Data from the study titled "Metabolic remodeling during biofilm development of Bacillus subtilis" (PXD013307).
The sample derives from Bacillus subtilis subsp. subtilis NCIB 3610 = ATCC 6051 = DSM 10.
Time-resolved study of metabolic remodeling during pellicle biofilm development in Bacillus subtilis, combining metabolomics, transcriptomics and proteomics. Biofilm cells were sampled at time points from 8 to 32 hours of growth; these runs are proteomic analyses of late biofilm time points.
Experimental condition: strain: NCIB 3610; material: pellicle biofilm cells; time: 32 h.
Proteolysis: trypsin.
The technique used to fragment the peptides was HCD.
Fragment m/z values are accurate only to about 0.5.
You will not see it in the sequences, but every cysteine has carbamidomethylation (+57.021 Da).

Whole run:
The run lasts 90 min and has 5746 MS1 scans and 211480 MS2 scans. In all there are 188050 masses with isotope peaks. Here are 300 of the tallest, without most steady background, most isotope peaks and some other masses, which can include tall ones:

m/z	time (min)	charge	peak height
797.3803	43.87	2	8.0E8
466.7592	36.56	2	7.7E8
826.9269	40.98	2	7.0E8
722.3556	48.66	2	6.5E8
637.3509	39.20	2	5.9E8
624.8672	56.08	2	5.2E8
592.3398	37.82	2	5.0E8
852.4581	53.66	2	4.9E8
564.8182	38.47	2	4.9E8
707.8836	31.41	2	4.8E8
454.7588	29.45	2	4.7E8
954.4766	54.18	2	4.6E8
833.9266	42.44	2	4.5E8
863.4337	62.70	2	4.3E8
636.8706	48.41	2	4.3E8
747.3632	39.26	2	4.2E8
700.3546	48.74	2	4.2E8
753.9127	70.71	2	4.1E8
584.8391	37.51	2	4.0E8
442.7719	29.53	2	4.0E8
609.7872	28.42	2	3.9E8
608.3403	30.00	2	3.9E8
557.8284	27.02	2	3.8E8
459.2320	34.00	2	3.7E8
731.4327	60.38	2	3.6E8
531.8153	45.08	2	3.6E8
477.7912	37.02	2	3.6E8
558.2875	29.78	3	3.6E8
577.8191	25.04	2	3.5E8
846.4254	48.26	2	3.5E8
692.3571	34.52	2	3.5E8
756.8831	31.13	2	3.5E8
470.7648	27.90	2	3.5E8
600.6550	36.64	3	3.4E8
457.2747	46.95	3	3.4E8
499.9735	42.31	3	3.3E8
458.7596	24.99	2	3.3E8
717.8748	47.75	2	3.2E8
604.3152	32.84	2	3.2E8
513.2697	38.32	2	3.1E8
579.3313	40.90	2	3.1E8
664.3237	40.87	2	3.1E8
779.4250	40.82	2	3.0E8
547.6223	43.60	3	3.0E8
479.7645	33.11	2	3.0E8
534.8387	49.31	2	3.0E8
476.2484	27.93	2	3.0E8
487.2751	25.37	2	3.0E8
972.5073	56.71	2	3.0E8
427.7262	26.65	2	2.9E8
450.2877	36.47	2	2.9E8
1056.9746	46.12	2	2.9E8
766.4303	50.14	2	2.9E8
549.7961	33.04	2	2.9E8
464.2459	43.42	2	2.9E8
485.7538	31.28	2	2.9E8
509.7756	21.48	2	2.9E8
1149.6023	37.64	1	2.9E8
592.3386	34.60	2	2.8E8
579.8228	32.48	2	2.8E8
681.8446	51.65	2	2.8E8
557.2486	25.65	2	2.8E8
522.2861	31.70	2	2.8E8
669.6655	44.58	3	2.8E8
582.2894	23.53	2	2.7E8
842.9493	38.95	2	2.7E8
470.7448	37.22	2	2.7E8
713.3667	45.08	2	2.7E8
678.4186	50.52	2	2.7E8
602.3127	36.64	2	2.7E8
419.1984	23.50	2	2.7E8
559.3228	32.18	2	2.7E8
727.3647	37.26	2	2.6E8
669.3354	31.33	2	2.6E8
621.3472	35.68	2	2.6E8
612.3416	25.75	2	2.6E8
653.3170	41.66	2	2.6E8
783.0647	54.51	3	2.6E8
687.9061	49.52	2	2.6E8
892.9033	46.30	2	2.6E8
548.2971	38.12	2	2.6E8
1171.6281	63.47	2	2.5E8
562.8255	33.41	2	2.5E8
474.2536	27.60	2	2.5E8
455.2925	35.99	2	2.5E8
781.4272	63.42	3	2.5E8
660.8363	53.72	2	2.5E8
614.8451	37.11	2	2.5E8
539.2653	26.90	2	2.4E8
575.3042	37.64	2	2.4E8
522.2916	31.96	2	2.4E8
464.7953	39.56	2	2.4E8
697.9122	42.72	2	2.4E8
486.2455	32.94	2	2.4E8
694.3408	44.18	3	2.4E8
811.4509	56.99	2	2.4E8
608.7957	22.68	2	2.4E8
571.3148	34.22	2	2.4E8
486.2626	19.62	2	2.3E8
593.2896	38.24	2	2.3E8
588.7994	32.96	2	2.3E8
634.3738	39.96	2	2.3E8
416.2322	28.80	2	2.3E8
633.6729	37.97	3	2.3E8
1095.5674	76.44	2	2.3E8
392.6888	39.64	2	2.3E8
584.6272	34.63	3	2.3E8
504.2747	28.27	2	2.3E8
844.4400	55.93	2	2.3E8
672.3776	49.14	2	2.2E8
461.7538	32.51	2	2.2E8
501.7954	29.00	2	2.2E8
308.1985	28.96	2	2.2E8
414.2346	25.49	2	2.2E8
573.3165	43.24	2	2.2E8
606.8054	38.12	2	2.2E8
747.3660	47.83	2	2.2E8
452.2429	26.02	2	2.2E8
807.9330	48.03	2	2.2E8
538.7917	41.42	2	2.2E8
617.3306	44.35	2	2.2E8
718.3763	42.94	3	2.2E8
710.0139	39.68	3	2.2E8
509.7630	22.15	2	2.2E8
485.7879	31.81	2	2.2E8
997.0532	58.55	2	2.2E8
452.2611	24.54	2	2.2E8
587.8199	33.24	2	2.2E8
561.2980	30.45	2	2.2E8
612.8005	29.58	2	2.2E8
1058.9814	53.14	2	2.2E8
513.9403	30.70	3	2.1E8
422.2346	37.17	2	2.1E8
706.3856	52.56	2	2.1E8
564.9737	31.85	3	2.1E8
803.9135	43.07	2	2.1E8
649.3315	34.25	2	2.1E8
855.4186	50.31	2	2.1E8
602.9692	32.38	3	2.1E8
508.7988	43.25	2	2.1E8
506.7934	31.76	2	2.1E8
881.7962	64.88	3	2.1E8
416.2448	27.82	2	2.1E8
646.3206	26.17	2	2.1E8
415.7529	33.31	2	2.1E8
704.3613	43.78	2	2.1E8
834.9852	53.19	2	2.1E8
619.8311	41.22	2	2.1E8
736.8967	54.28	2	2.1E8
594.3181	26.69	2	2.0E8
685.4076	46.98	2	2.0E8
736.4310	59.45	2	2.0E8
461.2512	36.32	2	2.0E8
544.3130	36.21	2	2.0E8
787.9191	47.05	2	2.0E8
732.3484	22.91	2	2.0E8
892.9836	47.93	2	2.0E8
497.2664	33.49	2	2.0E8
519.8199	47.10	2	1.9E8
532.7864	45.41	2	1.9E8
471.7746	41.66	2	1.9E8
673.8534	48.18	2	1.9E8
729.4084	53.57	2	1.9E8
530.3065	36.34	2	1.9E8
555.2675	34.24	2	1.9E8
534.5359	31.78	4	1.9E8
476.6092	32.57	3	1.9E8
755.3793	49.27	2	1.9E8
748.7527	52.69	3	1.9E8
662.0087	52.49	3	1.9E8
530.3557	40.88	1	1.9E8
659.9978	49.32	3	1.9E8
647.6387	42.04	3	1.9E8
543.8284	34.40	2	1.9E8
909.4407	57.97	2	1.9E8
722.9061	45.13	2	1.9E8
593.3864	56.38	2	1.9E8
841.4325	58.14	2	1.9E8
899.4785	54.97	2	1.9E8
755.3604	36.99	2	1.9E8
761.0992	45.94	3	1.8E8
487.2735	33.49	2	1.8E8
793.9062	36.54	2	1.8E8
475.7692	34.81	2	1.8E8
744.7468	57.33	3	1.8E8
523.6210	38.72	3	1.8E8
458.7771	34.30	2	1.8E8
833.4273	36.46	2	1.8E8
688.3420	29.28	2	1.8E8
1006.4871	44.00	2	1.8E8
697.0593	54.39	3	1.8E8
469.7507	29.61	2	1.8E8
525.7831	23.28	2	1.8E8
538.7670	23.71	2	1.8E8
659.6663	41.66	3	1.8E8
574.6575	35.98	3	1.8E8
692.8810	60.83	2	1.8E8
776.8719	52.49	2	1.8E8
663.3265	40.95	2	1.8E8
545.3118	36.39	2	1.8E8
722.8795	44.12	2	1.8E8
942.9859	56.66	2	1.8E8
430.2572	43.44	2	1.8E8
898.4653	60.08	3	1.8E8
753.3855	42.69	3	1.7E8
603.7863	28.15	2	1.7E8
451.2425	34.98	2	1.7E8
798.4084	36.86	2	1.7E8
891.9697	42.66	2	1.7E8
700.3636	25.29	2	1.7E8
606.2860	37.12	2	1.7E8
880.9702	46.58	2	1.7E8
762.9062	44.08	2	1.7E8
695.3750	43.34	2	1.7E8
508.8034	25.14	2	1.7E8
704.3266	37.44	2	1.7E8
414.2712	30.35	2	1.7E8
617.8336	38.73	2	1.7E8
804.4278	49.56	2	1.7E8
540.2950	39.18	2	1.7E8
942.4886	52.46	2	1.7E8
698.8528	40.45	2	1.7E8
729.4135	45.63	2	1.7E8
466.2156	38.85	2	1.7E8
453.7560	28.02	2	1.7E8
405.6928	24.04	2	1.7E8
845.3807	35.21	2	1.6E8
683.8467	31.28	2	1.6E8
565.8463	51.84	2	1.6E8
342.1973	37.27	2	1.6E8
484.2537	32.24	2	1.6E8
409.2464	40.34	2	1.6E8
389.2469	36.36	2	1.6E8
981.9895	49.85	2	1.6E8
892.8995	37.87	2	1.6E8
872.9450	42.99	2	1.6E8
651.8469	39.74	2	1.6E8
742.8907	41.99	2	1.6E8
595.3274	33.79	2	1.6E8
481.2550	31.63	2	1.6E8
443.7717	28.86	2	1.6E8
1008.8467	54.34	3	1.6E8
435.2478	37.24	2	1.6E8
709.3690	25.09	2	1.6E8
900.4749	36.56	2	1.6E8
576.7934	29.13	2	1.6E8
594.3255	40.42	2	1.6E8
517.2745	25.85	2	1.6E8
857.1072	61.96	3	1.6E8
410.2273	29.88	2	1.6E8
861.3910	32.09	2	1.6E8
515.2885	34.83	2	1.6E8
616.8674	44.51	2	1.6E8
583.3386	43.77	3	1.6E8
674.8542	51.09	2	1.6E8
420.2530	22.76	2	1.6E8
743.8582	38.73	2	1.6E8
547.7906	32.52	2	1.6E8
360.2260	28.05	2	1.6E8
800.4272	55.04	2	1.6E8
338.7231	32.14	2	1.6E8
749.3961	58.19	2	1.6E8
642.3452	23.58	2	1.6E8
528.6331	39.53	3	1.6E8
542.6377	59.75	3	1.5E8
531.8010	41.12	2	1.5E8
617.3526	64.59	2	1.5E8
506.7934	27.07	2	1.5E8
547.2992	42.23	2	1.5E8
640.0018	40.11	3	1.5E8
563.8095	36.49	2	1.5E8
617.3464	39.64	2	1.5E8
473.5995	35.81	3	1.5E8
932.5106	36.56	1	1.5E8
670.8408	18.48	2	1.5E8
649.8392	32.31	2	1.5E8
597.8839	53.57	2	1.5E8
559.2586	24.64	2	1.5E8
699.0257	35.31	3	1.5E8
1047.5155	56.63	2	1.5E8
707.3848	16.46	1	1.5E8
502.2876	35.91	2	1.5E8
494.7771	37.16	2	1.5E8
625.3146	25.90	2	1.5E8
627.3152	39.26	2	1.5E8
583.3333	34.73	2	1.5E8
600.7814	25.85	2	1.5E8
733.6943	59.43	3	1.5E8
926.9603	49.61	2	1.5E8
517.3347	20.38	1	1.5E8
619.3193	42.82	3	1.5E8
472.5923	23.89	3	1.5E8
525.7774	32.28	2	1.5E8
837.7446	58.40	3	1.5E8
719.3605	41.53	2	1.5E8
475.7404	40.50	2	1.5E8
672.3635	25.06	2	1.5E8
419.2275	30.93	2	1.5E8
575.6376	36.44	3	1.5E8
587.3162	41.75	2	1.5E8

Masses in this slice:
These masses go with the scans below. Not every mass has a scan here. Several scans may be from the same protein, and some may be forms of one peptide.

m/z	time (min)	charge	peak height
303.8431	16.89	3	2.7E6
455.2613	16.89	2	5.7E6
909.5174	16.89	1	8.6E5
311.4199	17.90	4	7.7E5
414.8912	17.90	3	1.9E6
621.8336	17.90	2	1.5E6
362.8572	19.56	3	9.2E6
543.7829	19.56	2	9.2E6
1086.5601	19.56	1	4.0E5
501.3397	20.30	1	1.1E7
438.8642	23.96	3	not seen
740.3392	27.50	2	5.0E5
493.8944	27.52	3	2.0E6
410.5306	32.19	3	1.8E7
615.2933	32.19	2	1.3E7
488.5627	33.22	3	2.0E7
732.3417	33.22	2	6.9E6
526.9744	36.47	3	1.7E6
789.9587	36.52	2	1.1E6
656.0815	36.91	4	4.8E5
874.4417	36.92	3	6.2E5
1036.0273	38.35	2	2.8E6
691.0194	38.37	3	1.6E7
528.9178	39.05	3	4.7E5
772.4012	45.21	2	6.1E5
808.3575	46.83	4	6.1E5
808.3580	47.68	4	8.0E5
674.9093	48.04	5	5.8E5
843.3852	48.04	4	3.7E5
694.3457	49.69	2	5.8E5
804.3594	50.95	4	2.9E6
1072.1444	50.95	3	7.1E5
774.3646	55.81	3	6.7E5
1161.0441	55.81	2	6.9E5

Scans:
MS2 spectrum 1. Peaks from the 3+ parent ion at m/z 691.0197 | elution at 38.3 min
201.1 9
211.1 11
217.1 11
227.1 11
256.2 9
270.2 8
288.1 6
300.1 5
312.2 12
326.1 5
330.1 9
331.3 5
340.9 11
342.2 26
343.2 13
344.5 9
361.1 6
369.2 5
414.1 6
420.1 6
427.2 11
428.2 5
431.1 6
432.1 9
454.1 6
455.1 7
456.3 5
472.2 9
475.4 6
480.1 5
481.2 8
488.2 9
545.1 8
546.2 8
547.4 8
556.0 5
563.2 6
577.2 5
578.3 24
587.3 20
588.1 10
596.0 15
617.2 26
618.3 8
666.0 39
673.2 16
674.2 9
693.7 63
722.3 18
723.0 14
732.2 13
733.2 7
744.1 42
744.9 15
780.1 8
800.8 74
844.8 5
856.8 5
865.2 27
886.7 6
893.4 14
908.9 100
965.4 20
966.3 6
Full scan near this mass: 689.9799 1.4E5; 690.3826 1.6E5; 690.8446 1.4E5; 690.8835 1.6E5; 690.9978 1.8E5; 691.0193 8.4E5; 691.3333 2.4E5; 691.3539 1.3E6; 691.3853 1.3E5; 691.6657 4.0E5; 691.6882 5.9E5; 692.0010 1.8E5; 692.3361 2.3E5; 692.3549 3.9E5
Peaks accounted for: y4 = 475.4, y6 +AA = 617.2, y7 +D = 732.2, y11^2 = 587.3, y13^2 +PD = 693.7, y14^2 +T = 744.1, y15^2 +L = 800.8, y16^2 +E = 865.2, y17^2 +S = 908.9, y18^2 +L = 965.4, b3 +AAL = 256.2, b5 +SE = 472.2, y11-18^2 = 578.3, b5-18 = 454.1, y6 13C = 618.3, y7 13C = 733.2
Call: AALSELTPDRLGDDAASNVR (firm)
From: 4-deoxy-L-threo-5-hexosulose-uronate ketol-isomerase (kduI, P50843)

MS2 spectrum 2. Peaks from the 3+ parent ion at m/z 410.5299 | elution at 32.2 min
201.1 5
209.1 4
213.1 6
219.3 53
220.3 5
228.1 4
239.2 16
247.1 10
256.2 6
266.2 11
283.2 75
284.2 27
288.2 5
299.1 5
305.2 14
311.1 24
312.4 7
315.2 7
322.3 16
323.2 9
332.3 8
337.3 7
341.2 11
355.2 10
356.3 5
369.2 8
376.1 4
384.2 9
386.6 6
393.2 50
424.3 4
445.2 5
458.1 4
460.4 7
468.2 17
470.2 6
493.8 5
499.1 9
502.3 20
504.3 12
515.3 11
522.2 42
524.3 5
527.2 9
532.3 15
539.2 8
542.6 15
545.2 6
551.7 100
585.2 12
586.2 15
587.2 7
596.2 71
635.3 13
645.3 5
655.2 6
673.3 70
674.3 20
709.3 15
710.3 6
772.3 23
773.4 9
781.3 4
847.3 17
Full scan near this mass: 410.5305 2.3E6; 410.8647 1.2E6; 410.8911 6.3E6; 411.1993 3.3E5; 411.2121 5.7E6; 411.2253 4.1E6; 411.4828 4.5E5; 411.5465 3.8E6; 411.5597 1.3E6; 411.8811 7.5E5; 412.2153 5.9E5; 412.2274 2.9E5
Peaks accounted for: y3 +AHK = 355.2, y4 +C = 515.3, y5 +A = 586.2, y6 +S = 673.3, y7 +V = 772.3, y7^2 = 386.6, b2 +FY = 311.1, b3 +F = 458.1, y2-18 = 266.2, b4-18 = 539.2, a2 = 283.2, y5 13C = 587.2, y6 13C = 674.3, y7 13C = 773.4
Call: FYFVSACAHK (firm)
From: 4-deoxy-L-threo-5-hexosulose-uronate ketol-isomerase (kduI, P50843)

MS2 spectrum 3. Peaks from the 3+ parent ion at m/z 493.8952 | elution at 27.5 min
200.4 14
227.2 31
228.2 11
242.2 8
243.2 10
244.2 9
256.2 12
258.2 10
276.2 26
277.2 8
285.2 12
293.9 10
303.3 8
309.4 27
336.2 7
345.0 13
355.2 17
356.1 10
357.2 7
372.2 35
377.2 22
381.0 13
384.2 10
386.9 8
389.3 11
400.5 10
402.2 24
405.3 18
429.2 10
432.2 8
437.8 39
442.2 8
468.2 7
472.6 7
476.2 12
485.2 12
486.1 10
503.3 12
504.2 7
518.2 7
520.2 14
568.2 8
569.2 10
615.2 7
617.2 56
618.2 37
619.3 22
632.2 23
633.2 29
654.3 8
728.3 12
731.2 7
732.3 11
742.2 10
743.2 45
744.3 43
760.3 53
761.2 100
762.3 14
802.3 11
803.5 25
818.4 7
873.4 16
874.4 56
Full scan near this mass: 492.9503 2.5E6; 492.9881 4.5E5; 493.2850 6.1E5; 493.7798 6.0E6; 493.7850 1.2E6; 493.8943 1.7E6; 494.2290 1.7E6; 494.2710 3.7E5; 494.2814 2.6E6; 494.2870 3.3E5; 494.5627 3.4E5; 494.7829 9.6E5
Peaks accounted for: y2 +TR = 276.2, y3 +E = 405.3, y4 +D = 520.2, y5 +P = 617.2, y7 +GQ = 802.3, b3 +VFH = 384.2, b7^2 = 432.2, y2-18 = 258.2, y4-17 or a4 = 503.3
Call: VFHFM(ox)GQPDETR (good)
From: 4-deoxy-L-threo-5-hexosulose-uronate ketol-isomerase (kduI, P50843)

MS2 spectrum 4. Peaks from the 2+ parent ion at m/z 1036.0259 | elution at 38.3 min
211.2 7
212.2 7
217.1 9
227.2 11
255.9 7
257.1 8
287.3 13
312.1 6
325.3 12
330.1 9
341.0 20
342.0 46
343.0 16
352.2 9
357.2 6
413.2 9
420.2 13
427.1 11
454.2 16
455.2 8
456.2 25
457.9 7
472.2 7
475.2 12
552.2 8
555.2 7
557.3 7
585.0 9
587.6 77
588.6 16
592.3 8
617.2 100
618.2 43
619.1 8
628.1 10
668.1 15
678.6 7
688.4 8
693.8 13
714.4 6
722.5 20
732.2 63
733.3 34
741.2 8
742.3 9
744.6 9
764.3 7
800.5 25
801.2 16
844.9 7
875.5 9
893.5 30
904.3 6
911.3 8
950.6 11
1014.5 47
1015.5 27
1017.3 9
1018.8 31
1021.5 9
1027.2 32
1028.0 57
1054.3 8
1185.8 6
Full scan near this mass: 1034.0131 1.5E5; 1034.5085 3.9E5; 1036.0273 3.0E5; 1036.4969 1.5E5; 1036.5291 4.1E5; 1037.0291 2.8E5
Same neutral mass as scan 1, at another charge and at about the same time. Recurring here: that scan's b3, b5, y4, y6, y7, y11^2 and y15^2.
Peaks accounted for: y4 = 475.2, y6 +AA = 617.2, y7 +D = 732.2, y9 +GD = 904.3, y10 +L = 1017.3, y11^2 +R = 587.6, y15^2 = 800.5, b3 +AAL = 255.9, b5 +SE = 472.2, b6 +L = 585.0, b10 = 1054.3, y2-17 = 257.1, y7-18 = 714.4, b5-18 = 454.2, b7-18 = 668.1, a6 = 557.3, prec-18^2 = 1027.2, prec-17^2 = 1028.0, y6 13C = 618.2, y7 13C = 733.3
Call: AALSELTPDRLGDDAASNVR (firm)
From: 4-deoxy-L-threo-5-hexosulose-uronate ketol-isomerase (kduI, P50843)

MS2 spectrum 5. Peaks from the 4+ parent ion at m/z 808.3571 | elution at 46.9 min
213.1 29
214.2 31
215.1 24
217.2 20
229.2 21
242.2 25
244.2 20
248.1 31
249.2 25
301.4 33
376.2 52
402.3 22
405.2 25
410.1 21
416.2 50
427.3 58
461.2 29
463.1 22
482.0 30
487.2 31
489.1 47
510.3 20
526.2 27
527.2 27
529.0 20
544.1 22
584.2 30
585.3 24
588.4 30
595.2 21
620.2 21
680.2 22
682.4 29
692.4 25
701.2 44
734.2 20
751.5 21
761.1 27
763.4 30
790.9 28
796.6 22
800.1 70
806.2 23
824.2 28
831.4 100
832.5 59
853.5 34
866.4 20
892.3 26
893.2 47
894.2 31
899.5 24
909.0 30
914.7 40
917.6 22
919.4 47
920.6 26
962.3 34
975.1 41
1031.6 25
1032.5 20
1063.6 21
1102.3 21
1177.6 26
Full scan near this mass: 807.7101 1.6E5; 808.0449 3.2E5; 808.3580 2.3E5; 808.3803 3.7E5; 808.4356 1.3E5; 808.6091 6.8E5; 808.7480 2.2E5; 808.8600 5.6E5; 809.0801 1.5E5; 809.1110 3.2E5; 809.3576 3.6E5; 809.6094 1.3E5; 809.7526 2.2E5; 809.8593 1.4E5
Peaks accounted for: y3 +HDR = 427.3, y3^2 = 214.2, y4 +V = 526.2, y6 +AH = 734.2, y7 +P = 831.4, y7^2 = 416.2, y8 +M = 962.3, y8^2 = 482.0, y9 +T = 1063.6, y10 +N = 1177.6, y13^2 +NNW = 796.6, y14^2 +N = 853.5, y15^2 +Q = 917.6, y16^2 +D = 975.1, y17^2 +L = 1031.6, y23^3 = 914.7, b2 +SC = 248.1, b3 +Q = 376.2, b4 +L = 489.1, b5 +M = 620.2, b7 +M(ox)G = 824.2, b13^2 = 763.4, y3-17 = 410.1, b7-18 = 806.2, b8-18 = 919.4, y7 13C = 832.5
Call: SCQLMM(ox)GITMLDQNNNWNTMPAHVHDR (tentative) / SCQLMMGITM(ox)LDQNNNWNTMPAHVHDR (speculative) / SCQLM(ox)MGITMLDQNNNWNTMPAHVHDR (speculative)
Localization is not certain.
From: 4-deoxy-L-threo-5-hexosulose-uronate ketol-isomerase (kduI, P50843)

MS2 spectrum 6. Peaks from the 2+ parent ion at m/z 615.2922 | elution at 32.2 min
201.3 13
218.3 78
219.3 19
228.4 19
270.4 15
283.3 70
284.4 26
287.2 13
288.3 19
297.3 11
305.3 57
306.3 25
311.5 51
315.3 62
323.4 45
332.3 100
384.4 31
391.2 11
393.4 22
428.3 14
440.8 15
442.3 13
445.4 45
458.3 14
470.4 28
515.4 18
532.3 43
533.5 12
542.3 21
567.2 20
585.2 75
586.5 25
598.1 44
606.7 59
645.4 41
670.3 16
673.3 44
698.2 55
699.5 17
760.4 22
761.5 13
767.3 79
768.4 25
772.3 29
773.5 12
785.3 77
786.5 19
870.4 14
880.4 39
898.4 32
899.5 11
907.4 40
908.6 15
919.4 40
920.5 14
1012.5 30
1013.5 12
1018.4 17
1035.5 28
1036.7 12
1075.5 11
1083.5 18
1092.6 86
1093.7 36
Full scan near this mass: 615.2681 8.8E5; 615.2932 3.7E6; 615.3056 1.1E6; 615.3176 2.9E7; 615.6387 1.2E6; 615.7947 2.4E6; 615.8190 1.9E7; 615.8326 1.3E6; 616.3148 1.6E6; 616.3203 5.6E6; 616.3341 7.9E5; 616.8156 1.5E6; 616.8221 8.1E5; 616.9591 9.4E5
The same neutral mass as scan 2, at another charge and at about the same time. Recurring here: that scan's b3, y4, y5, y6 and y7.
Peaks accounted for: y4 = 515.4, y5 +A = 586.5, y6 +S = 673.3, y7 +V = 772.3, y8 +F = 919.4, b3 +FYF = 458.3, b9 = 1083.5, a2 = 283.3, y7 13C = 773.5, y8 13C = 920.5
Call: FYFVSACAHK (firm)
From: 4-deoxy-L-threo-5-hexosulose-uronate ketol-isomerase (kduI, P50843)

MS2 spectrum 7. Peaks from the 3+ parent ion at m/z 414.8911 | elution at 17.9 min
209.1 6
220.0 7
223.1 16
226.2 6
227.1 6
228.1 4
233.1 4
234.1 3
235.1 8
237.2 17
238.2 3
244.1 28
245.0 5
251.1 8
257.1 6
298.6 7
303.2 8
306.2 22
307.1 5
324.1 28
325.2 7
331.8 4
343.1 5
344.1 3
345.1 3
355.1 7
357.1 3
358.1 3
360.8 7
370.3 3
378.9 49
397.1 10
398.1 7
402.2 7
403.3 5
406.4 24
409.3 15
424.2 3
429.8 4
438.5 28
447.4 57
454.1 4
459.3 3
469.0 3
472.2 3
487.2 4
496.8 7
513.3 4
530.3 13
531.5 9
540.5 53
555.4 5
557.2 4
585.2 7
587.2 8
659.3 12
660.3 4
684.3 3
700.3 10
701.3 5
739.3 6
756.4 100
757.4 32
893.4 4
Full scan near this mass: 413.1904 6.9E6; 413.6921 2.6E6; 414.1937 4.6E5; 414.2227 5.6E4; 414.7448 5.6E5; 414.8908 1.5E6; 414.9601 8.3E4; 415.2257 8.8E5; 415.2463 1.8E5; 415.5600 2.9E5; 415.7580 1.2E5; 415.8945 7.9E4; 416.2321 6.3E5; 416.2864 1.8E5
Peaks accounted for: y2 +KR = 303.2, y3 +V = 402.2, y4 +Q = 530.3, y5 +E = 659.3, y6 +P = 756.4, y6^2 = 378.9, y7 +H = 893.4, y7^2 = 447.4, y8^2 +V = 496.8, y9^2 +S = 540.5, b2 +YS = 251.1, b4 +VH = 487.2, b4^2 = 244.1, b2-18 = 233.1, a2 = 223.1, y5 13C = 660.3, y6 13C = 757.4
Call: YSVHPEQVKR (firm)
From: 4-deoxy-L-threo-5-hexosulose-uronate ketol-isomerase (kduI, P50843)

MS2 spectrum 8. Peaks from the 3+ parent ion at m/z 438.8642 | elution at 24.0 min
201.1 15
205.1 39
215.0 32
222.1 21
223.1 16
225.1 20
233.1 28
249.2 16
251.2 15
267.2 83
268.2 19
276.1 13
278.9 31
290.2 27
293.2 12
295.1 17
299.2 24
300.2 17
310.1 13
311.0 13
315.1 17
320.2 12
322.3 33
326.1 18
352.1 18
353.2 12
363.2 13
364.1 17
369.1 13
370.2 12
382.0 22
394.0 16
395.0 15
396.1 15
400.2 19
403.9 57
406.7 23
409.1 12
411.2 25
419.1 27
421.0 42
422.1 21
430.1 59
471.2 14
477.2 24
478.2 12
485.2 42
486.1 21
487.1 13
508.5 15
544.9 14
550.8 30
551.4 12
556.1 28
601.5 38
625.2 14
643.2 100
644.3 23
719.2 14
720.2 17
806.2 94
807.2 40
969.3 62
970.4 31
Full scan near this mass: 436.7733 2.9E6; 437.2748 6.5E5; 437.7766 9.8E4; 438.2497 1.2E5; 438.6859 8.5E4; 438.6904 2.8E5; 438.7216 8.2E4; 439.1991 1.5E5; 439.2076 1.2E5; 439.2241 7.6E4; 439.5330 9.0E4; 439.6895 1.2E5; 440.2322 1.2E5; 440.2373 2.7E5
Peaks accounted for: y2 +DR = 290.2, y3 +E = 419.1, y4 +H = 556.1, y5 +S = 643.2, y5^2 = 322.3, y6 +Y = 806.2, y6^2 = 403.9, y7 +Y = 969.3, y7^2 = 485.2, y8^2 +M = 550.8, y9^2 +T = 601.5, b2 +LT = 215.0, y5 13C = 644.3, y6 13C = 807.2, y7 13C = 970.4
Call: LTMYYSHEDR (firm)
From: 4-deoxy-L-threo-5-hexosulose-uronate ketol-isomerase (kduI, P50843)

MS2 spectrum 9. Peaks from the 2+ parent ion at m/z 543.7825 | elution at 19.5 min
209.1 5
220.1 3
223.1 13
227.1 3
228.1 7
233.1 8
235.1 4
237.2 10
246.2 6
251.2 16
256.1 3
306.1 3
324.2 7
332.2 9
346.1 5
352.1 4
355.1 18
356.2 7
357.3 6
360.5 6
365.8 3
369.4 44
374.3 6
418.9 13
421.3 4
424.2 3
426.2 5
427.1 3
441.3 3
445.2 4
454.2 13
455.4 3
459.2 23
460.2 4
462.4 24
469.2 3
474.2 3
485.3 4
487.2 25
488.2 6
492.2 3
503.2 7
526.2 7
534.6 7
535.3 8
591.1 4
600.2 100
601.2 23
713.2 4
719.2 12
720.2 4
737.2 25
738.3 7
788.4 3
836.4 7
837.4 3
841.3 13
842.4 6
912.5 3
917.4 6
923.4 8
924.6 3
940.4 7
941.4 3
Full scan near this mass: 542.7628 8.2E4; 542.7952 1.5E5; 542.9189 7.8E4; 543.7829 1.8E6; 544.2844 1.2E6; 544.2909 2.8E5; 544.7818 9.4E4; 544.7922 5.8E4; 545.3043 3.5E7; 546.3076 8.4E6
Compared with scan 7, the neutral mass is about 156.10 Da lighter. Recurring here: that scan's b2 and b4. Moved by the same mass: that scan's y3 to 246.2 (y2 here), y4 to 374.3 (y3 here), y5 to 503.2 (y4 here), y6 to 600.2 (y5 here), y7 to 737.2 (y6 here).
Peaks accounted for: y2 +VK = 246.2, y3 +Q = 374.3, y4 +E = 503.2, y5 +P = 600.2, y6 +H = 737.2, y6^2 = 369.4, y7 +V = 836.4, y7^2 = 418.9, y8^2 +S = 462.4, b2 +YS = 251.2, b4 +VH = 487.2, b6 +PE = 713.2, b7 +Q = 841.3, b8 +V = 940.4, y2-18 = 228.1, y4-18 = 485.3, y6-18 = 719.2, b2-18 = 233.1, b3-18 = 332.2, b4-18 = 469.2, a2 = 223.1, a4 = 459.2, b4 13C = 488.2, y5 13C = 601.2, y6 13C = 738.3, y7 13C = 837.4, b7 13C = 842.4, b8 13C = 941.4
Call: YSVHPEQVK (firm)
From: 4-deoxy-L-threo-5-hexosulose-uronate ketol-isomerase (kduI, P50843)

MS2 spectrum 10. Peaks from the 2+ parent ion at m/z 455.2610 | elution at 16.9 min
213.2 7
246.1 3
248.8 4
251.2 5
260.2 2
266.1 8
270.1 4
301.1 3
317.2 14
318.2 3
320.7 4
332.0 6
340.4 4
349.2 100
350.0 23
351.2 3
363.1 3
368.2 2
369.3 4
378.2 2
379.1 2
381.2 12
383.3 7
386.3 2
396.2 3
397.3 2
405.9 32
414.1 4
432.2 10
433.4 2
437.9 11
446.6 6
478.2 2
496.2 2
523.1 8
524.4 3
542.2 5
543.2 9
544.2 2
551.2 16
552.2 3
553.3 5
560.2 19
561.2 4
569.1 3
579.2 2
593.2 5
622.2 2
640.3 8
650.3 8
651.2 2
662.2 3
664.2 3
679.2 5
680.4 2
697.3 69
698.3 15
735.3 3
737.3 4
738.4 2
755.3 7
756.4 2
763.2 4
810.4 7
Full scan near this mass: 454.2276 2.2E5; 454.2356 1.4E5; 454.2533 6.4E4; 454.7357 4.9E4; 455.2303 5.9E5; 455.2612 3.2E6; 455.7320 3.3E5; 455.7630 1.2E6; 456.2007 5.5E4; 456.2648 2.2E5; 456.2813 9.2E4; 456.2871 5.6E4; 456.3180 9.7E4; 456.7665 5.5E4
Peaks accounted for: y2 +IK = 260.2, y3 +G = 317.2, y4 +D = 432.2, y5 +Q = 560.2, y6 +H = 697.3, y6^2 = 349.2, y7 +I = 810.4, y7^2 = 405.9, b2 +VI = 213.2, b4 +HQ = 478.2, b5 +D = 593.2, b6 +G = 650.3, y5-17 = 543.2, y4 13C = 433.4, y5-17 13C = 544.2, y5 13C = 561.2, b6 13C = 651.2, y6 13C = 698.3
Call: VIHQDGIK (firm)
From: 4-deoxy-L-threo-5-hexosulose-uronate ketol-isomerase (kduI, P50843)

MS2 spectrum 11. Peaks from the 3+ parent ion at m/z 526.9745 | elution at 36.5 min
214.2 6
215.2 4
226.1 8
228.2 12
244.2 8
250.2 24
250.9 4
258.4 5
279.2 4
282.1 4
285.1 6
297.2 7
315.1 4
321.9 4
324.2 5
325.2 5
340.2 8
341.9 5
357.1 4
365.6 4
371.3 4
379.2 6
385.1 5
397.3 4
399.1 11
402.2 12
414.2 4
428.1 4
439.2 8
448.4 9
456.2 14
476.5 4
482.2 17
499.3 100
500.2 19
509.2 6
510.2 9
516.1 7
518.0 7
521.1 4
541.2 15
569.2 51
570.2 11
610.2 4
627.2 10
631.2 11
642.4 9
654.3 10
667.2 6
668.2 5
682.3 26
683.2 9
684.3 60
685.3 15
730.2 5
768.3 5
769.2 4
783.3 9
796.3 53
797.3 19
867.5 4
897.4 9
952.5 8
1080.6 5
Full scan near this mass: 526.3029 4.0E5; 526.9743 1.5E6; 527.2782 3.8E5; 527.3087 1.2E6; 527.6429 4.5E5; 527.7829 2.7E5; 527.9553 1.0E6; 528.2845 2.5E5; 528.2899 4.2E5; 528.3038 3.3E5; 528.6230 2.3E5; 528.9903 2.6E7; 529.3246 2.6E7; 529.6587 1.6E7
Peaks accounted for: y4 = 402.2, y5 +P = 499.3, y5^2 = 250.2, y6 +Q = 627.2, y7 +G = 684.3, y8 +V = 783.3, y9 +N = 897.4, b3 +REI = 399.1, b4 +G = 456.2, b5 +I = 569.2, b5^2 = 285.1, b6 +I = 682.3, b7 +N = 796.3, b8^2 +V = 448.4, b9 +G = 952.5, b10 +Q = 1080.6, y5-17 = 482.2, y7-17 = 667.2, a6 = 654.3, a5 or b10^2 = 541.2, y5 13C = 500.2, b5 13C = 570.2, b6 13C = 683.2, y7 13C = 685.3, b7 13C = 797.3
Call: REIGIINVGQPGAVR (firm)
From: 4-deoxy-L-threo-5-hexosulose-uronate ketol-isomerase (kduI, P50843)

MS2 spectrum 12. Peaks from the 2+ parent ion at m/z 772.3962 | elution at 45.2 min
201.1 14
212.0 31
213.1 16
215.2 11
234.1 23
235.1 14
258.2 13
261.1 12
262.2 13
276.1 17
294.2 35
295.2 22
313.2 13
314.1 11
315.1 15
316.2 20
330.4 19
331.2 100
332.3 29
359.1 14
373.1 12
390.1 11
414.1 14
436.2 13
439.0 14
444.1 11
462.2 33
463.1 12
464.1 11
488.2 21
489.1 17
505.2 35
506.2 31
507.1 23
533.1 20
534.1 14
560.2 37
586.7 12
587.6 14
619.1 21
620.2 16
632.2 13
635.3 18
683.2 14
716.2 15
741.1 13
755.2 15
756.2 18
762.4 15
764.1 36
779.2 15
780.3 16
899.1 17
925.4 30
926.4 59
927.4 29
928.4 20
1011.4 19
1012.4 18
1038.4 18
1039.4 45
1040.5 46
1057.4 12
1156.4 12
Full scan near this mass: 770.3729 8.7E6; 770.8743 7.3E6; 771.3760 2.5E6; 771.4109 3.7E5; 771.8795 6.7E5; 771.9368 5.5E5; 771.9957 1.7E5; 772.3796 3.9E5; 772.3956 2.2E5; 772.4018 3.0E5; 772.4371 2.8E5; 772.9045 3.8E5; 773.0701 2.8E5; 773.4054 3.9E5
Peaks accounted for: y2 +EK = 276.1, y6 = 780.3, b4 = 488.2, b8 = 1040.5, y2-18 = 258.2, y6-18 = 762.4
Call: RMEAYLYLDLEK (good)
From: 4-deoxy-L-threo-5-hexosulose-uronate ketol-isomerase (kduI, P50843)

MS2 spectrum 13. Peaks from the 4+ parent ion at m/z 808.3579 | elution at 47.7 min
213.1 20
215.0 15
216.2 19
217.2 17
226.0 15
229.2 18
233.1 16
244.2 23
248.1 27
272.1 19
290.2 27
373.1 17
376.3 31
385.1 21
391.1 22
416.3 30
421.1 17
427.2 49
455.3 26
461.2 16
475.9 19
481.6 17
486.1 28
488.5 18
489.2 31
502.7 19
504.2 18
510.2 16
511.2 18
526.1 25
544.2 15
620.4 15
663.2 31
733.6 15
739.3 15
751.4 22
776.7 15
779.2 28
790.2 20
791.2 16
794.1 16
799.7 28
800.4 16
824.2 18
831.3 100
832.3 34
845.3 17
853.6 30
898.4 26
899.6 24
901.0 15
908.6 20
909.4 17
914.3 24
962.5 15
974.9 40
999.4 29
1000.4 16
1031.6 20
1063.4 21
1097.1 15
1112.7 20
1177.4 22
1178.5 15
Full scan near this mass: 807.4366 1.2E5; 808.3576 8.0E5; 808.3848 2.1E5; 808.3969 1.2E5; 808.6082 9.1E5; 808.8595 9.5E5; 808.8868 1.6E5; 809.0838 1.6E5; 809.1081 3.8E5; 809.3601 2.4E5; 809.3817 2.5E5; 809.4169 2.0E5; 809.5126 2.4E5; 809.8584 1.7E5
Peaks accounted for: y2 +DR = 290.2, y3 +H = 427.2, y4 +V = 526.1, y5 +H = 663.2, y7 +PA = 831.3, y7^2 = 416.3, y8 +M = 962.5, y9 +T = 1063.4, y10 +N = 1177.4, y14^2 = 853.6, y16^2 +DQ = 974.9, y17^2 +L = 1031.6, y18^2 +M = 1097.1, b2 +SC = 248.1, b3 +Q = 376.3, b4 +L = 489.2, b5 +M = 620.4, b7 +M(ox)G = 824.2, y2-18 = 272.1, y12^2 or a6 = 739.3, y7 13C = 832.3, y10 13C = 1178.5
Call: SCQLMM(ox)GITMLDQNNNWNTMPAHVHDR (tentative) / SCQLMMGITM(ox)LDQNNNWNTMPAHVHDR (speculative) / SCQLM(ox)MGITMLDQNNNWNTMPAHVHDR (speculative)
Localization is not certain.
From: 4-deoxy-L-threo-5-hexosulose-uronate ketol-isomerase (kduI, P50843)

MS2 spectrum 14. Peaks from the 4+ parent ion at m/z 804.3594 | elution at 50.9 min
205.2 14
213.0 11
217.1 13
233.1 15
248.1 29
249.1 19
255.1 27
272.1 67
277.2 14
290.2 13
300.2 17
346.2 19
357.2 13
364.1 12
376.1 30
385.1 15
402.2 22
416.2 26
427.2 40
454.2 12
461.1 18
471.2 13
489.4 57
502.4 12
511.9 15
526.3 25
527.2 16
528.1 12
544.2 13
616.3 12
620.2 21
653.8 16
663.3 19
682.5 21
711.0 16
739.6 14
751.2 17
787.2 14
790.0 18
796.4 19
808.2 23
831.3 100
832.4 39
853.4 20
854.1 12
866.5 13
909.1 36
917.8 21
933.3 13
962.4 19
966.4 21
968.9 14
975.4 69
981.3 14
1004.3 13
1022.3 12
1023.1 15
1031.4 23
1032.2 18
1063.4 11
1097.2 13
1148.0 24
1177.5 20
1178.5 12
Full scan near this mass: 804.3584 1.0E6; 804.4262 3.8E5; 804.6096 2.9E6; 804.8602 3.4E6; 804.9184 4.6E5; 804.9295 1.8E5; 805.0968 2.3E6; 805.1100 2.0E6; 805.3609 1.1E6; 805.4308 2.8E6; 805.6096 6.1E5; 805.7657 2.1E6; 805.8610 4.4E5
Peaks accounted for: y2 +DR = 290.2, y3 +H = 427.2, y4 +V = 526.3, y5 +H = 663.3, y7 +PA = 831.3, y7^2 = 416.2, y8 +M = 962.4, y9 +T = 1063.4, y10 +N = 1177.5, y13^2 +NNW = 796.4, y14^2 +N = 853.4, y16^2 +DQ = 975.4, y17^2 +L = 1031.4, y18^2 +M = 1097.2, b2 +SC = 248.1, b3 +Q = 376.1, b5 +LM = 620.2, b6 +M = 751.2, b9 +GIT = 1022.3, y2-18 = 272.1, b4-18 = 471.2, y7 13C = 832.4, y10 13C = 1178.5
Call: SCQLMMGITMLDQNNNWNTMPAHVHDR (firm)
From: 4-deoxy-L-threo-5-hexosulose-uronate ketol-isomerase (kduI, P50843)

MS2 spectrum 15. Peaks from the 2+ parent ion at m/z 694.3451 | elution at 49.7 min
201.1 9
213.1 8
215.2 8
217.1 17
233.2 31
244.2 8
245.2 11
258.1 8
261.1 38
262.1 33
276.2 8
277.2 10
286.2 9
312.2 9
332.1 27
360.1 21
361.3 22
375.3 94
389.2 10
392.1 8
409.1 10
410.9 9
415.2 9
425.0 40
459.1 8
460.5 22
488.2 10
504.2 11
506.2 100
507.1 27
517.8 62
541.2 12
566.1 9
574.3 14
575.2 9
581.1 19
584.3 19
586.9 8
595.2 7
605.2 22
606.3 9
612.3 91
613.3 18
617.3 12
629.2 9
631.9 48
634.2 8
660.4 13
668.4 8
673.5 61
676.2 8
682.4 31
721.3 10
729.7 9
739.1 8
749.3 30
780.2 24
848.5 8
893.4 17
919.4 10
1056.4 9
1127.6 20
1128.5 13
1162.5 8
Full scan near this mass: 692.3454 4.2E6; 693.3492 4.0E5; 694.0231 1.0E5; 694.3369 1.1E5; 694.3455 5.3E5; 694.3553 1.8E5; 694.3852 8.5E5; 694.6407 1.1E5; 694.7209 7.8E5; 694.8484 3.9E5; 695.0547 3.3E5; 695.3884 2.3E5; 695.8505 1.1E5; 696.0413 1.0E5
Peaks accounted for: y2 +EK = 276.2, y3 +L = 389.2, y4 +D = 504.2, y5 +L = 617.3, y7 +LY = 893.4, y8 +Y = 1056.4, y9 +A = 1127.6, b2 +ME = 261.1, b3 +A = 332.1, y2-18 = 258.1, a2 = 233.2, y9 13C = 1128.5
Call: MEAYLYLDLEK (good)
From: 4-deoxy-L-threo-5-hexosulose-uronate ketol-isomerase (kduI, P50843)

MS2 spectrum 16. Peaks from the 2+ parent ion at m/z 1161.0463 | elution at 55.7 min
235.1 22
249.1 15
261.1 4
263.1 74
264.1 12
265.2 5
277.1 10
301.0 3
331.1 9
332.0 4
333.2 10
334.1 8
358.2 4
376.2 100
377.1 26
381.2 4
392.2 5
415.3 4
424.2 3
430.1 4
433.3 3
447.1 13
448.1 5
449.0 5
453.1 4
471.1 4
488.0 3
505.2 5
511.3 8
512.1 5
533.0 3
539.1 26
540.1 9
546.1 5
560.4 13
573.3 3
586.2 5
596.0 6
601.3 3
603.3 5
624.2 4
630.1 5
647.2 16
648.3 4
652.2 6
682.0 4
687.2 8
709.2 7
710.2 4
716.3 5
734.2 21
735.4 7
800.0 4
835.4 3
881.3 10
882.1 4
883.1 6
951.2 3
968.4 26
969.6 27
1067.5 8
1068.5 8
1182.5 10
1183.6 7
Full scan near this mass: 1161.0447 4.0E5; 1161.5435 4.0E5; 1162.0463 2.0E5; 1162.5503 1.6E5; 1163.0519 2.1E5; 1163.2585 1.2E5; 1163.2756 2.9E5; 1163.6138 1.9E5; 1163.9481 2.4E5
Peaks accounted for: y3 +GEK = 333.2, y4 +N = 447.1, y5 +L = 560.4, y6 +S = 647.2, y7 +S = 734.2, y8 +F = 881.3, y9 +S = 968.4, y10 +V = 1067.5, y11 +D = 1182.5, y16^2 = 835.4, b2 +DF = 263.1, b3 +L = 376.2, b4 +Y = 539.1, b5 +I = 652.2, b6 +G = 709.2, y4-17 = 430.1, y7-18 = 716.3, b3-18 = 358.2, a2 = 235.1, a4 = 511.3, a5 = 624.2, b3 13C = 377.1, y4 13C = 448.1, b4 13C = 540.1, y6 13C = 648.3, b6 13C = 710.2, y7 13C = 735.4, y8 13C = 882.1, y11 13C = 1183.6
Call: DFLYIGMGNQDVSFSSLNGEK (firm)
From: 4-deoxy-L-threo-5-hexosulose-uronate ketol-isomerase (kduI, P50843)

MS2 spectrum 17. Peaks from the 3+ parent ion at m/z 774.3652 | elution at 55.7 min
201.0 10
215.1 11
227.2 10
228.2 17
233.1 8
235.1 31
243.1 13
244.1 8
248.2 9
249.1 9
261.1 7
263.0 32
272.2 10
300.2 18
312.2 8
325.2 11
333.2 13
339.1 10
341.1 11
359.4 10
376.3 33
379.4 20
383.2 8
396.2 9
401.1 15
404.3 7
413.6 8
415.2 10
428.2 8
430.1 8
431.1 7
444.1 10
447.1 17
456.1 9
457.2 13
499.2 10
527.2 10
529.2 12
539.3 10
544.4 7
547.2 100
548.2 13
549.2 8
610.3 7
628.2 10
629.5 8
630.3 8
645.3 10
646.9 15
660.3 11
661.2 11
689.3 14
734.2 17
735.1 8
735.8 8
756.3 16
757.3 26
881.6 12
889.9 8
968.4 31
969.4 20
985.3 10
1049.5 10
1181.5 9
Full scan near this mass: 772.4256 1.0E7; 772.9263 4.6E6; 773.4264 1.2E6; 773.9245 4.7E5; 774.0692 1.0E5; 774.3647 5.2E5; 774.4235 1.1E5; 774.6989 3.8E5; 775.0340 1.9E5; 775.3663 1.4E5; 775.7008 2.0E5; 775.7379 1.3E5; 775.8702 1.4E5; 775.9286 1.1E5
The same neutral mass as scan 16, at another charge and at about the same time. Recurring here: that scan's b2, b3, b4, y3, y4, y7 and y9.
Peaks accounted for: y3 +GEK = 333.2, y4 +N = 447.1, y7 +SSL = 734.2, y9 +SF = 968.4, b2 +DF = 263.0, b3 +L = 376.3, b4 +Y = 539.3, b11^2 = 628.2, y4-17 = 430.1, a2 = 235.1, b16^2 or y8 = 881.6, y7 13C = 735.1, y9 13C = 969.4
Call: DFLYIGMGNQDVSFSSLNGEK (good)
From: 4-deoxy-L-threo-5-hexosulose-uronate ketol-isomerase (kduI, P50843)

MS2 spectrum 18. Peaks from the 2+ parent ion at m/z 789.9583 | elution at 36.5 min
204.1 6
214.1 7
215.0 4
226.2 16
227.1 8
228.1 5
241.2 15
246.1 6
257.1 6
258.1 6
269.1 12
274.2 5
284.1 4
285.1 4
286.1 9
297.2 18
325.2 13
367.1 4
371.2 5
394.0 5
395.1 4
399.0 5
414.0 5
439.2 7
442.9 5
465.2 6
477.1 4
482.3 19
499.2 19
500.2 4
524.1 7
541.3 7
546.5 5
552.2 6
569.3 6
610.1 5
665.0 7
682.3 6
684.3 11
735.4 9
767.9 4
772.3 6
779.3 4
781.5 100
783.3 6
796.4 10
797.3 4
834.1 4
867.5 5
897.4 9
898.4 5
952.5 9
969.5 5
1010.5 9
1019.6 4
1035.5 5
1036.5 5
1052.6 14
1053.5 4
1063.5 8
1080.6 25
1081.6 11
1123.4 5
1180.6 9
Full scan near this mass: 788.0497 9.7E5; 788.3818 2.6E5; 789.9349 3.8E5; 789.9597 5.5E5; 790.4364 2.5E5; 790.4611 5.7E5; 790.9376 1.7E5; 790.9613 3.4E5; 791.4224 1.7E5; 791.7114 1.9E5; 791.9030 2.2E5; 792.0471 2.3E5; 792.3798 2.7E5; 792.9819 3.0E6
The same neutral mass as scan 11, at another charge and at about the same time. Recurring here: scan 11's b6, b7, b9, b10, y5, y7, y8 and y9.
Peaks accounted for: y2 +VR = 274.2, y5 +PGA = 499.2, y7 +GQ = 684.3, y8 +V = 783.3, y9 +N = 897.4, y10 +I = 1010.5, y12 +GI = 1180.6, b2 +RE = 286.1, b5 +IGI = 569.3, b6 +I = 682.3, b7 +N = 796.4, b9 +VG = 952.5, b10 +Q = 1080.6, y2-17 = 257.1, y5-17 = 482.3, b2-17 = 269.1, b4-17 = 439.2, b5-17 = 552.2, b7-17 = 779.3, b10-17 = 1063.5, a3 = 371.2, a5 = 541.3, a8 = 867.5, a10 = 1052.6, y5 13C = 500.2, b7 13C = 797.3, y9 13C = 898.4, b10 13C = 1081.6
Call: REIGIINVGQPGAVR (firm)
From: 4-deoxy-L-threo-5-hexosulose-uronate ketol-isomerase (kduI, P50843)

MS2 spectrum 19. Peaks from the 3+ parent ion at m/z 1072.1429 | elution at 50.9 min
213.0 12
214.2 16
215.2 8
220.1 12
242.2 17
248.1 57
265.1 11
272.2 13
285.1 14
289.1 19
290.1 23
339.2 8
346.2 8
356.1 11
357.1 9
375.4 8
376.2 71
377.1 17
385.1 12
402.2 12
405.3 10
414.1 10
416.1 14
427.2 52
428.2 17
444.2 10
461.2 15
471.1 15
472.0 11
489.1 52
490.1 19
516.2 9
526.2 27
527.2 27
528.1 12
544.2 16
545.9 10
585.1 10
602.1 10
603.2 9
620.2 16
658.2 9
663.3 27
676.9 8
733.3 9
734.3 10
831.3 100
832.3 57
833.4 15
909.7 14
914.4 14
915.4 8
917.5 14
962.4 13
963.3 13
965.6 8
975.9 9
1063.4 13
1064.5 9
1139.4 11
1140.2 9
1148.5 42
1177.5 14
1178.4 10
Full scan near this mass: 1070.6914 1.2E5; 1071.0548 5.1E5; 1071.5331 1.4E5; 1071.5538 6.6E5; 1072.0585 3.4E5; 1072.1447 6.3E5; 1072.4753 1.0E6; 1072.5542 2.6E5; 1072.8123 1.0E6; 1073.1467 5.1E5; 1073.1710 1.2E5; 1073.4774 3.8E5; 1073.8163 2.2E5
Same neutral mass as scan 14, in a different charge state and at about the same time. The peaks in common include that scan's y2, y3, y4, y5, y7, y8, y9 and y10.
Peaks accounted for: y2 +DR = 290.1, y3 +H = 427.2, y3^2 = 214.2, y4 +V = 526.2, y5 +H = 663.3, y6 +A = 734.3, y7 +P = 831.3, y8 +M = 962.4, y9 +T = 1063.4, y10 +N = 1177.5, y23^3 = 909.7, b2 +SC = 248.1, b3 +Q = 376.2, b4 +L = 489.1, b5 +M = 620.2, y2-18 = 272.2, b4-18 = 471.1, b6-18 = 733.3, a2 = 220.1, y15^2 or b16-18^2 = 917.5, b3 13C = 377.1, y3 13C = 428.2, b4 13C = 490.1, y7 13C = 832.3, y9 13C = 1064.5, y10 13C = 1178.4
Call: SCQLMMGITMLDQNNNWNTMPAHVHDR (firm)
From: 4-deoxy-L-threo-5-hexosulose-uronate ketol-isomerase (kduI, P50843)

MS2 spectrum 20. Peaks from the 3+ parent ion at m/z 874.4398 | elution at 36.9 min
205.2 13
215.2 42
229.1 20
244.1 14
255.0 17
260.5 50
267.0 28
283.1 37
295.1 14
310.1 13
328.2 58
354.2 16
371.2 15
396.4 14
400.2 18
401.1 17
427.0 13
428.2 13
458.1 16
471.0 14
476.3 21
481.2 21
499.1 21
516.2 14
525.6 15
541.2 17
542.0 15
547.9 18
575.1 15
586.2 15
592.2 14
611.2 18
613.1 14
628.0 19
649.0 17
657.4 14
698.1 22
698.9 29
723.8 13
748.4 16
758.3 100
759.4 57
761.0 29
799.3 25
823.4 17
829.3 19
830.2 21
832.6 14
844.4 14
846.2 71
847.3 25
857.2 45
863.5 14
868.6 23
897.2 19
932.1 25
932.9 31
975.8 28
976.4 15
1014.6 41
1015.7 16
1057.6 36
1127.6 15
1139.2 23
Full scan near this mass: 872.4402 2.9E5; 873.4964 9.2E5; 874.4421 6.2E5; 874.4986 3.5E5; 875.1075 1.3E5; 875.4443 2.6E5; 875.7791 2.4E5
Peaks accounted for: y4 = 476.3, y7 +PGQ = 758.3, y11 = 1014.6, y12 +I = 1127.6, y17^2 = 863.5, y18^2 +H = 932.1, y19^2 +S = 975.8, b2 +LT = 215.2, b10^2 = 649.0, b16^2 = 897.2, b17^2 +A = 932.9, b3-18 = 328.2, prec-18^3 = 868.6, y11 13C = 1015.7
Call: LTMYYSHEDRVVIGGAAPGQSELK (firm)
From: 4-deoxy-L-threo-5-hexosulose-uronate ketol-isomerase (kduI, P50843)

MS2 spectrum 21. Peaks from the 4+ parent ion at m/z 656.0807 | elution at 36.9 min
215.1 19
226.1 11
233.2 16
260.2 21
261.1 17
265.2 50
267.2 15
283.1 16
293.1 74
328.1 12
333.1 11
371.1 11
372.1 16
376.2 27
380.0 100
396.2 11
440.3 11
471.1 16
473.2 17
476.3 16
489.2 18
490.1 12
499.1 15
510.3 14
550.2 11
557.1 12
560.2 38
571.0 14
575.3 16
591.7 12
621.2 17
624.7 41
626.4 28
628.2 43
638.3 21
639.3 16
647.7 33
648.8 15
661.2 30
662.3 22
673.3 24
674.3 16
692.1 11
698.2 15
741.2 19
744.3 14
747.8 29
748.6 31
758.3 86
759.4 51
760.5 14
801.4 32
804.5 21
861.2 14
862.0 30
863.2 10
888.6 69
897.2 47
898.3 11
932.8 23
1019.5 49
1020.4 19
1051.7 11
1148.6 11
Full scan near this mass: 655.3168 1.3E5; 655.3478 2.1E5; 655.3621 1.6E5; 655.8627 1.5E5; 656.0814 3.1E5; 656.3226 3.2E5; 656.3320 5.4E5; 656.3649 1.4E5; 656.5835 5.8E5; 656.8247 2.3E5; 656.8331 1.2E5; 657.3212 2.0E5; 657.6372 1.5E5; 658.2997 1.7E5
Same neutral mass as scan 20, in a different charge state and at about the same time. Shared peaks include that scan's b2, b16^2, b17^2, y4 and y7.
Peaks accounted for: y2 +LK = 260.2, y4 +SE = 476.3, y6 +GQ = 661.2, y7 +P = 758.3, b2 +LT = 215.1, b9^2 = 571.0, b11^2 +RV = 698.2, b12^2 +V = 747.8, b13^2 +I = 804.5, b15^2 +GG = 861.2, b16^2 +A = 897.2, b17^2 +A = 932.8, y3-17 = 372.1, b3-18 = 328.1, y7 13C = 759.4
Call: LTMYYSHEDRVVIGGAAPGQSELK (firm)
From: 4-deoxy-L-threo-5-hexosulose-uronate ketol-isomerase (kduI, P50843)

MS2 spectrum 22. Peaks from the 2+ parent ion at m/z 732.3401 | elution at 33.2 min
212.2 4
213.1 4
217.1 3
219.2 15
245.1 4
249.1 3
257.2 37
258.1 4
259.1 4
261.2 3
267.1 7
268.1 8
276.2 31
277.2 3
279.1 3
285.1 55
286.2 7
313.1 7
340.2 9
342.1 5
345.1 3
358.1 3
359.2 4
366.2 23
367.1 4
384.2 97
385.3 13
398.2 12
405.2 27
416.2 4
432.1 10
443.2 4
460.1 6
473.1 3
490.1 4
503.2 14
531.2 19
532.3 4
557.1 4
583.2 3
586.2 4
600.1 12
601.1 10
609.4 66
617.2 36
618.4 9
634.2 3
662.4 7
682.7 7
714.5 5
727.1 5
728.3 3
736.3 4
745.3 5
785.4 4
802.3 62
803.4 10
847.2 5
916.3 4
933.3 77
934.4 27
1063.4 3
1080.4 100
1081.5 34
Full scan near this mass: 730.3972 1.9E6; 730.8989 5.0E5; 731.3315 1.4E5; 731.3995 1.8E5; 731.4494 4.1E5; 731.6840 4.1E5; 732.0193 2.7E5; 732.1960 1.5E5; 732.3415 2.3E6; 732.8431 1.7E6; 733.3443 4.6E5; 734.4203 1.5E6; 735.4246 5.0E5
Relative to scan 3, the neutral mass is about 16.00 Da lighter. The peaks in common include scan 3's b3, y2, y3, y5 and y7.
Peaks accounted for: y2 +TR = 276.2, y3 +E = 405.2, y5 +PD = 617.2, y6 +Q = 745.3, y7 +G = 802.3, y8 +M = 933.3, y9 +F = 1080.4, y10^2 +H = 609.4, y11^2 +F = 682.7, b3 +VFH = 384.2, b4 +F = 531.2, b5 +M = 662.4, b7 +GQ = 847.2, y8-17 = 916.3, y9-17 = 1063.4, b3-18 = 366.2, a2 = 219.2, a4 = 503.2, a5 = 634.2, y5-17 or y10-18^2 = 600.1, b3 13C = 385.3, b4 13C = 532.3, y5 13C = 618.4, y7 13C = 803.4, y8 13C = 934.4, y9 13C = 1081.5
Call: VFHFMGQPDETR (firm)
From: 4-deoxy-L-threo-5-hexosulose-uronate ketol-isomerase (kduI, P50843)

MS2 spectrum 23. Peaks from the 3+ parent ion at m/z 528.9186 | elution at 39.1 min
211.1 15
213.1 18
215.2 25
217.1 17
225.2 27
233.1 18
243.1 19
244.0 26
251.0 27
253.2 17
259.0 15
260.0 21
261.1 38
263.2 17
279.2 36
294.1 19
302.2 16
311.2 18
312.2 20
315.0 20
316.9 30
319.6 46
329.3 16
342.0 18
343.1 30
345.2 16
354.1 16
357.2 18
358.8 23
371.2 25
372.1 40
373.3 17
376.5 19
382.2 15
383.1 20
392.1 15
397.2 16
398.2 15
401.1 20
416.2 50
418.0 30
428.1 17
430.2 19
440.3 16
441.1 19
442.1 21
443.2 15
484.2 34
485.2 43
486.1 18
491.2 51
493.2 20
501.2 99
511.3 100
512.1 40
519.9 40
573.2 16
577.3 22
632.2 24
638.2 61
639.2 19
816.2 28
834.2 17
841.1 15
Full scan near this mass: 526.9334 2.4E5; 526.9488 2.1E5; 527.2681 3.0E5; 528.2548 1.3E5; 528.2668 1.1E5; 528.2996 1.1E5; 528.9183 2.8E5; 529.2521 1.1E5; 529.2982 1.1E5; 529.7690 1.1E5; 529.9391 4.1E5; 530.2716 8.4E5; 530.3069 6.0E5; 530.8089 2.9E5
Peaks accounted for: y2 +NK = 261.1, y4 +TE = 491.2, y5 +F = 638.2, y5^2 = 319.6, b3 +SHF = 372.1, b4 +L = 485.2, b5 +M(ox) = 632.2, b7 +DS = 834.2, b3-18 = 354.1, y2-18 or b4^2 = 243.1, b4 13C = 486.1, y5 13C = 639.2
Call: SHFLM(ox)DSLFTENK (firm)
From: 4-deoxy-L-threo-5-hexosulose-uronate ketol-isomerase (kduI, P50843)

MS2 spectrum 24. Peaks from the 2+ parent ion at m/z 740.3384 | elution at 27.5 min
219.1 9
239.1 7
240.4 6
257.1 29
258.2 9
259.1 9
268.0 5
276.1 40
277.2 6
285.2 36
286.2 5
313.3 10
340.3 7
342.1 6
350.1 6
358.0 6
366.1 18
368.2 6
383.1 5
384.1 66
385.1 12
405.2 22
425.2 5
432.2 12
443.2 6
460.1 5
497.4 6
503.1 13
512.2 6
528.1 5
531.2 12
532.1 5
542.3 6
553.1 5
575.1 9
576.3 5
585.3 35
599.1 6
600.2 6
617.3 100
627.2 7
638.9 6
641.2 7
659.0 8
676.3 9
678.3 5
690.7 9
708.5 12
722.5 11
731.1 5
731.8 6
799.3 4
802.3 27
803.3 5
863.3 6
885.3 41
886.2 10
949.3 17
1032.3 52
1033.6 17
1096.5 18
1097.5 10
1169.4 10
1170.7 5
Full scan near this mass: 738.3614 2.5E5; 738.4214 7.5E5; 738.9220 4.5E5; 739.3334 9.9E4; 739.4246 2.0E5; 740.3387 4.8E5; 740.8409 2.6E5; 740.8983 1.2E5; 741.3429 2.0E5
The same neutral mass as scan 3, at another charge and at about the same time. Shared peaks include scan 3's b3, b7^2, y2, y3 and y7.
Peaks accounted for: y2 +TR = 276.1, y3 +E = 405.2, y7 = 802.3, y8 +M(ox) = 949.3, y9 +F = 1096.5, y11^2 +FH = 690.7, b3 +VFH = 384.1, b4 +F = 531.2, b5 +M(ox) = 678.3, b7 +GQ = 863.3, b7^2 = 432.2, y2-17 = 259.1, y5-17 = 600.2, b3-18 = 366.1, a2 = 219.1, y4-17 or a4 = 503.1, y5 or y10^2 = 617.3, b3 13C = 385.1, b4 13C = 532.1, y7 13C = 803.3, y9 13C = 1097.5
Call: VFHFM(ox)GQPDETR (firm)
From: 4-deoxy-L-threo-5-hexosulose-uronate ketol-isomerase (kduI, P50843)

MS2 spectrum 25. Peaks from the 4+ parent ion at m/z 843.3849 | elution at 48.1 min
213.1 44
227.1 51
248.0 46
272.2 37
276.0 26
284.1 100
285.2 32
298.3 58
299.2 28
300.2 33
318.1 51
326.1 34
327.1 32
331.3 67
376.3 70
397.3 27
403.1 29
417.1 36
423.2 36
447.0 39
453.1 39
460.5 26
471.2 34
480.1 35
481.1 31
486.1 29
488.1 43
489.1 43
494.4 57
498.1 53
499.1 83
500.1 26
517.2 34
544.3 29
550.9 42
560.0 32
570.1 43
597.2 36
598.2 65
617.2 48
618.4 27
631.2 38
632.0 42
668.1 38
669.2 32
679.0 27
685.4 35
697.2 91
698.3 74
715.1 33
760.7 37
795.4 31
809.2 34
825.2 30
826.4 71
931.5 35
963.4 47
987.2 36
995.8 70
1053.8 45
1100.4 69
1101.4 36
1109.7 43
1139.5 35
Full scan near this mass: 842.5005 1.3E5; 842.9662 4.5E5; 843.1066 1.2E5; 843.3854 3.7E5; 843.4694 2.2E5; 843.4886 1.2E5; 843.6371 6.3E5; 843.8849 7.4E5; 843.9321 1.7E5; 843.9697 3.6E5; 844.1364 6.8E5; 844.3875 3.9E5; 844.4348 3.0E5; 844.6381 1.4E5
Relative to scan 14, the neutral mass is about 156.10 Da heavier. The peaks in common include that scan's b2. Moved by the same mass, divided by the ion's charge: scan 14's y14^2 to 931.5 (y15^2 here), y17^2 to 1109.7 (y18^2 here).
Peaks accounted for: y2 +RR = 331.3, y15^2 = 931.5, y16^2 +Q = 995.8, y18^2 +LD = 1109.7, b2 +SC = 248.0
Call: SCQLMMGITMLDQNNNWNTMPAHVHDRR (good)
From: 4-deoxy-L-threo-5-hexosulose-uronate ketol-isomerase (kduI, P50843)

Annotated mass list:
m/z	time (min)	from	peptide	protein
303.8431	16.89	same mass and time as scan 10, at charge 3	VIHQDGIK	kduI
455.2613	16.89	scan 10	VIHQDGIK	kduI
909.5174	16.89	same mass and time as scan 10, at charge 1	VIHQDGIK	kduI
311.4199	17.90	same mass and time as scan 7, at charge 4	YSVHPEQVKR	kduI
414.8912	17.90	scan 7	YSVHPEQVKR	kduI
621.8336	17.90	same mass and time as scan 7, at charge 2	YSVHPEQVKR	kduI
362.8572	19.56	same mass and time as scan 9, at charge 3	YSVHPEQVK	kduI
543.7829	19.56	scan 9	YSVHPEQVK	kduI
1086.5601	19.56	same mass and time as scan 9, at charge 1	YSVHPEQVK	kduI
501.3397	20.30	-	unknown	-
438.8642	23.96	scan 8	LTMYYSHEDR	kduI
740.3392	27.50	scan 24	VFHFM(ox)GQPDETR	kduI
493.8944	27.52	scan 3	VFHFM(ox)GQPDETR	kduI
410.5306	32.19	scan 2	FYFVSACAHK	kduI
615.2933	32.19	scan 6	FYFVSACAHK	kduI
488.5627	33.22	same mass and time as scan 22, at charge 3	VFHFMGQPDETR	kduI
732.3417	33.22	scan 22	VFHFMGQPDETR	kduI
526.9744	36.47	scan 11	REIGIINVGQPGAVR	kduI
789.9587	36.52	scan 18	REIGIINVGQPGAVR	kduI
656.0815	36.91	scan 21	LTMYYSHEDRVVIGGAAPGQSELK	kduI
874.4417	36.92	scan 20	LTMYYSHEDRVVIGGAAPGQSELK	kduI
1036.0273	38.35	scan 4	AALSELTPDRLGDDAASNVR	kduI
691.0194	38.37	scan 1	AALSELTPDRLGDDAASNVR	kduI
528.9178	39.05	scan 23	SHFLM(ox)DSLFTENK	kduI
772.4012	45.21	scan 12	RMEAYLYLDLEK	kduI
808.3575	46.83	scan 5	SCQLMM(ox)GITMLDQNNNWNTMPAHVHDR (site uncertain)	kduI
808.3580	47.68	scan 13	SCQLMM(ox)GITMLDQNNNWNTMPAHVHDR (site uncertain)	kduI
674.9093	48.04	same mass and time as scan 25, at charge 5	SCQLMMGITMLDQNNNWNTMPAHVHDRR	kduI
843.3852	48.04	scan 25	SCQLMMGITMLDQNNNWNTMPAHVHDRR	kduI
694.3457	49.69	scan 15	MEAYLYLDLEK	kduI
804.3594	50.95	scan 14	SCQLMMGITMLDQNNNWNTMPAHVHDR	kduI
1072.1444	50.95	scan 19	SCQLMMGITMLDQNNNWNTMPAHVHDR	kduI
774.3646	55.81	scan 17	DFLYIGMGNQDVSFSSLNGEK	kduI
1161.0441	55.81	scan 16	DFLYIGMGNQDVSFSSLNGEK	kduI

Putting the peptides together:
- Scans 1, 2, 3, 4, 5, 6, 7, 8, 9, 10, 11, 12, 13, 14, 15, 16, 17, 18, 19, 20, 21, 22, 23, 24 and 25: 15 peptides of 4-deoxy-L-threo-5-hexosulose-uronate ketol-isomerase (kduI, P50843). These scans cover residues 5-14, 22-58, 74-88, 100-120, 123-132, 139-158, 163-209 and 213-224 of its 275 residues.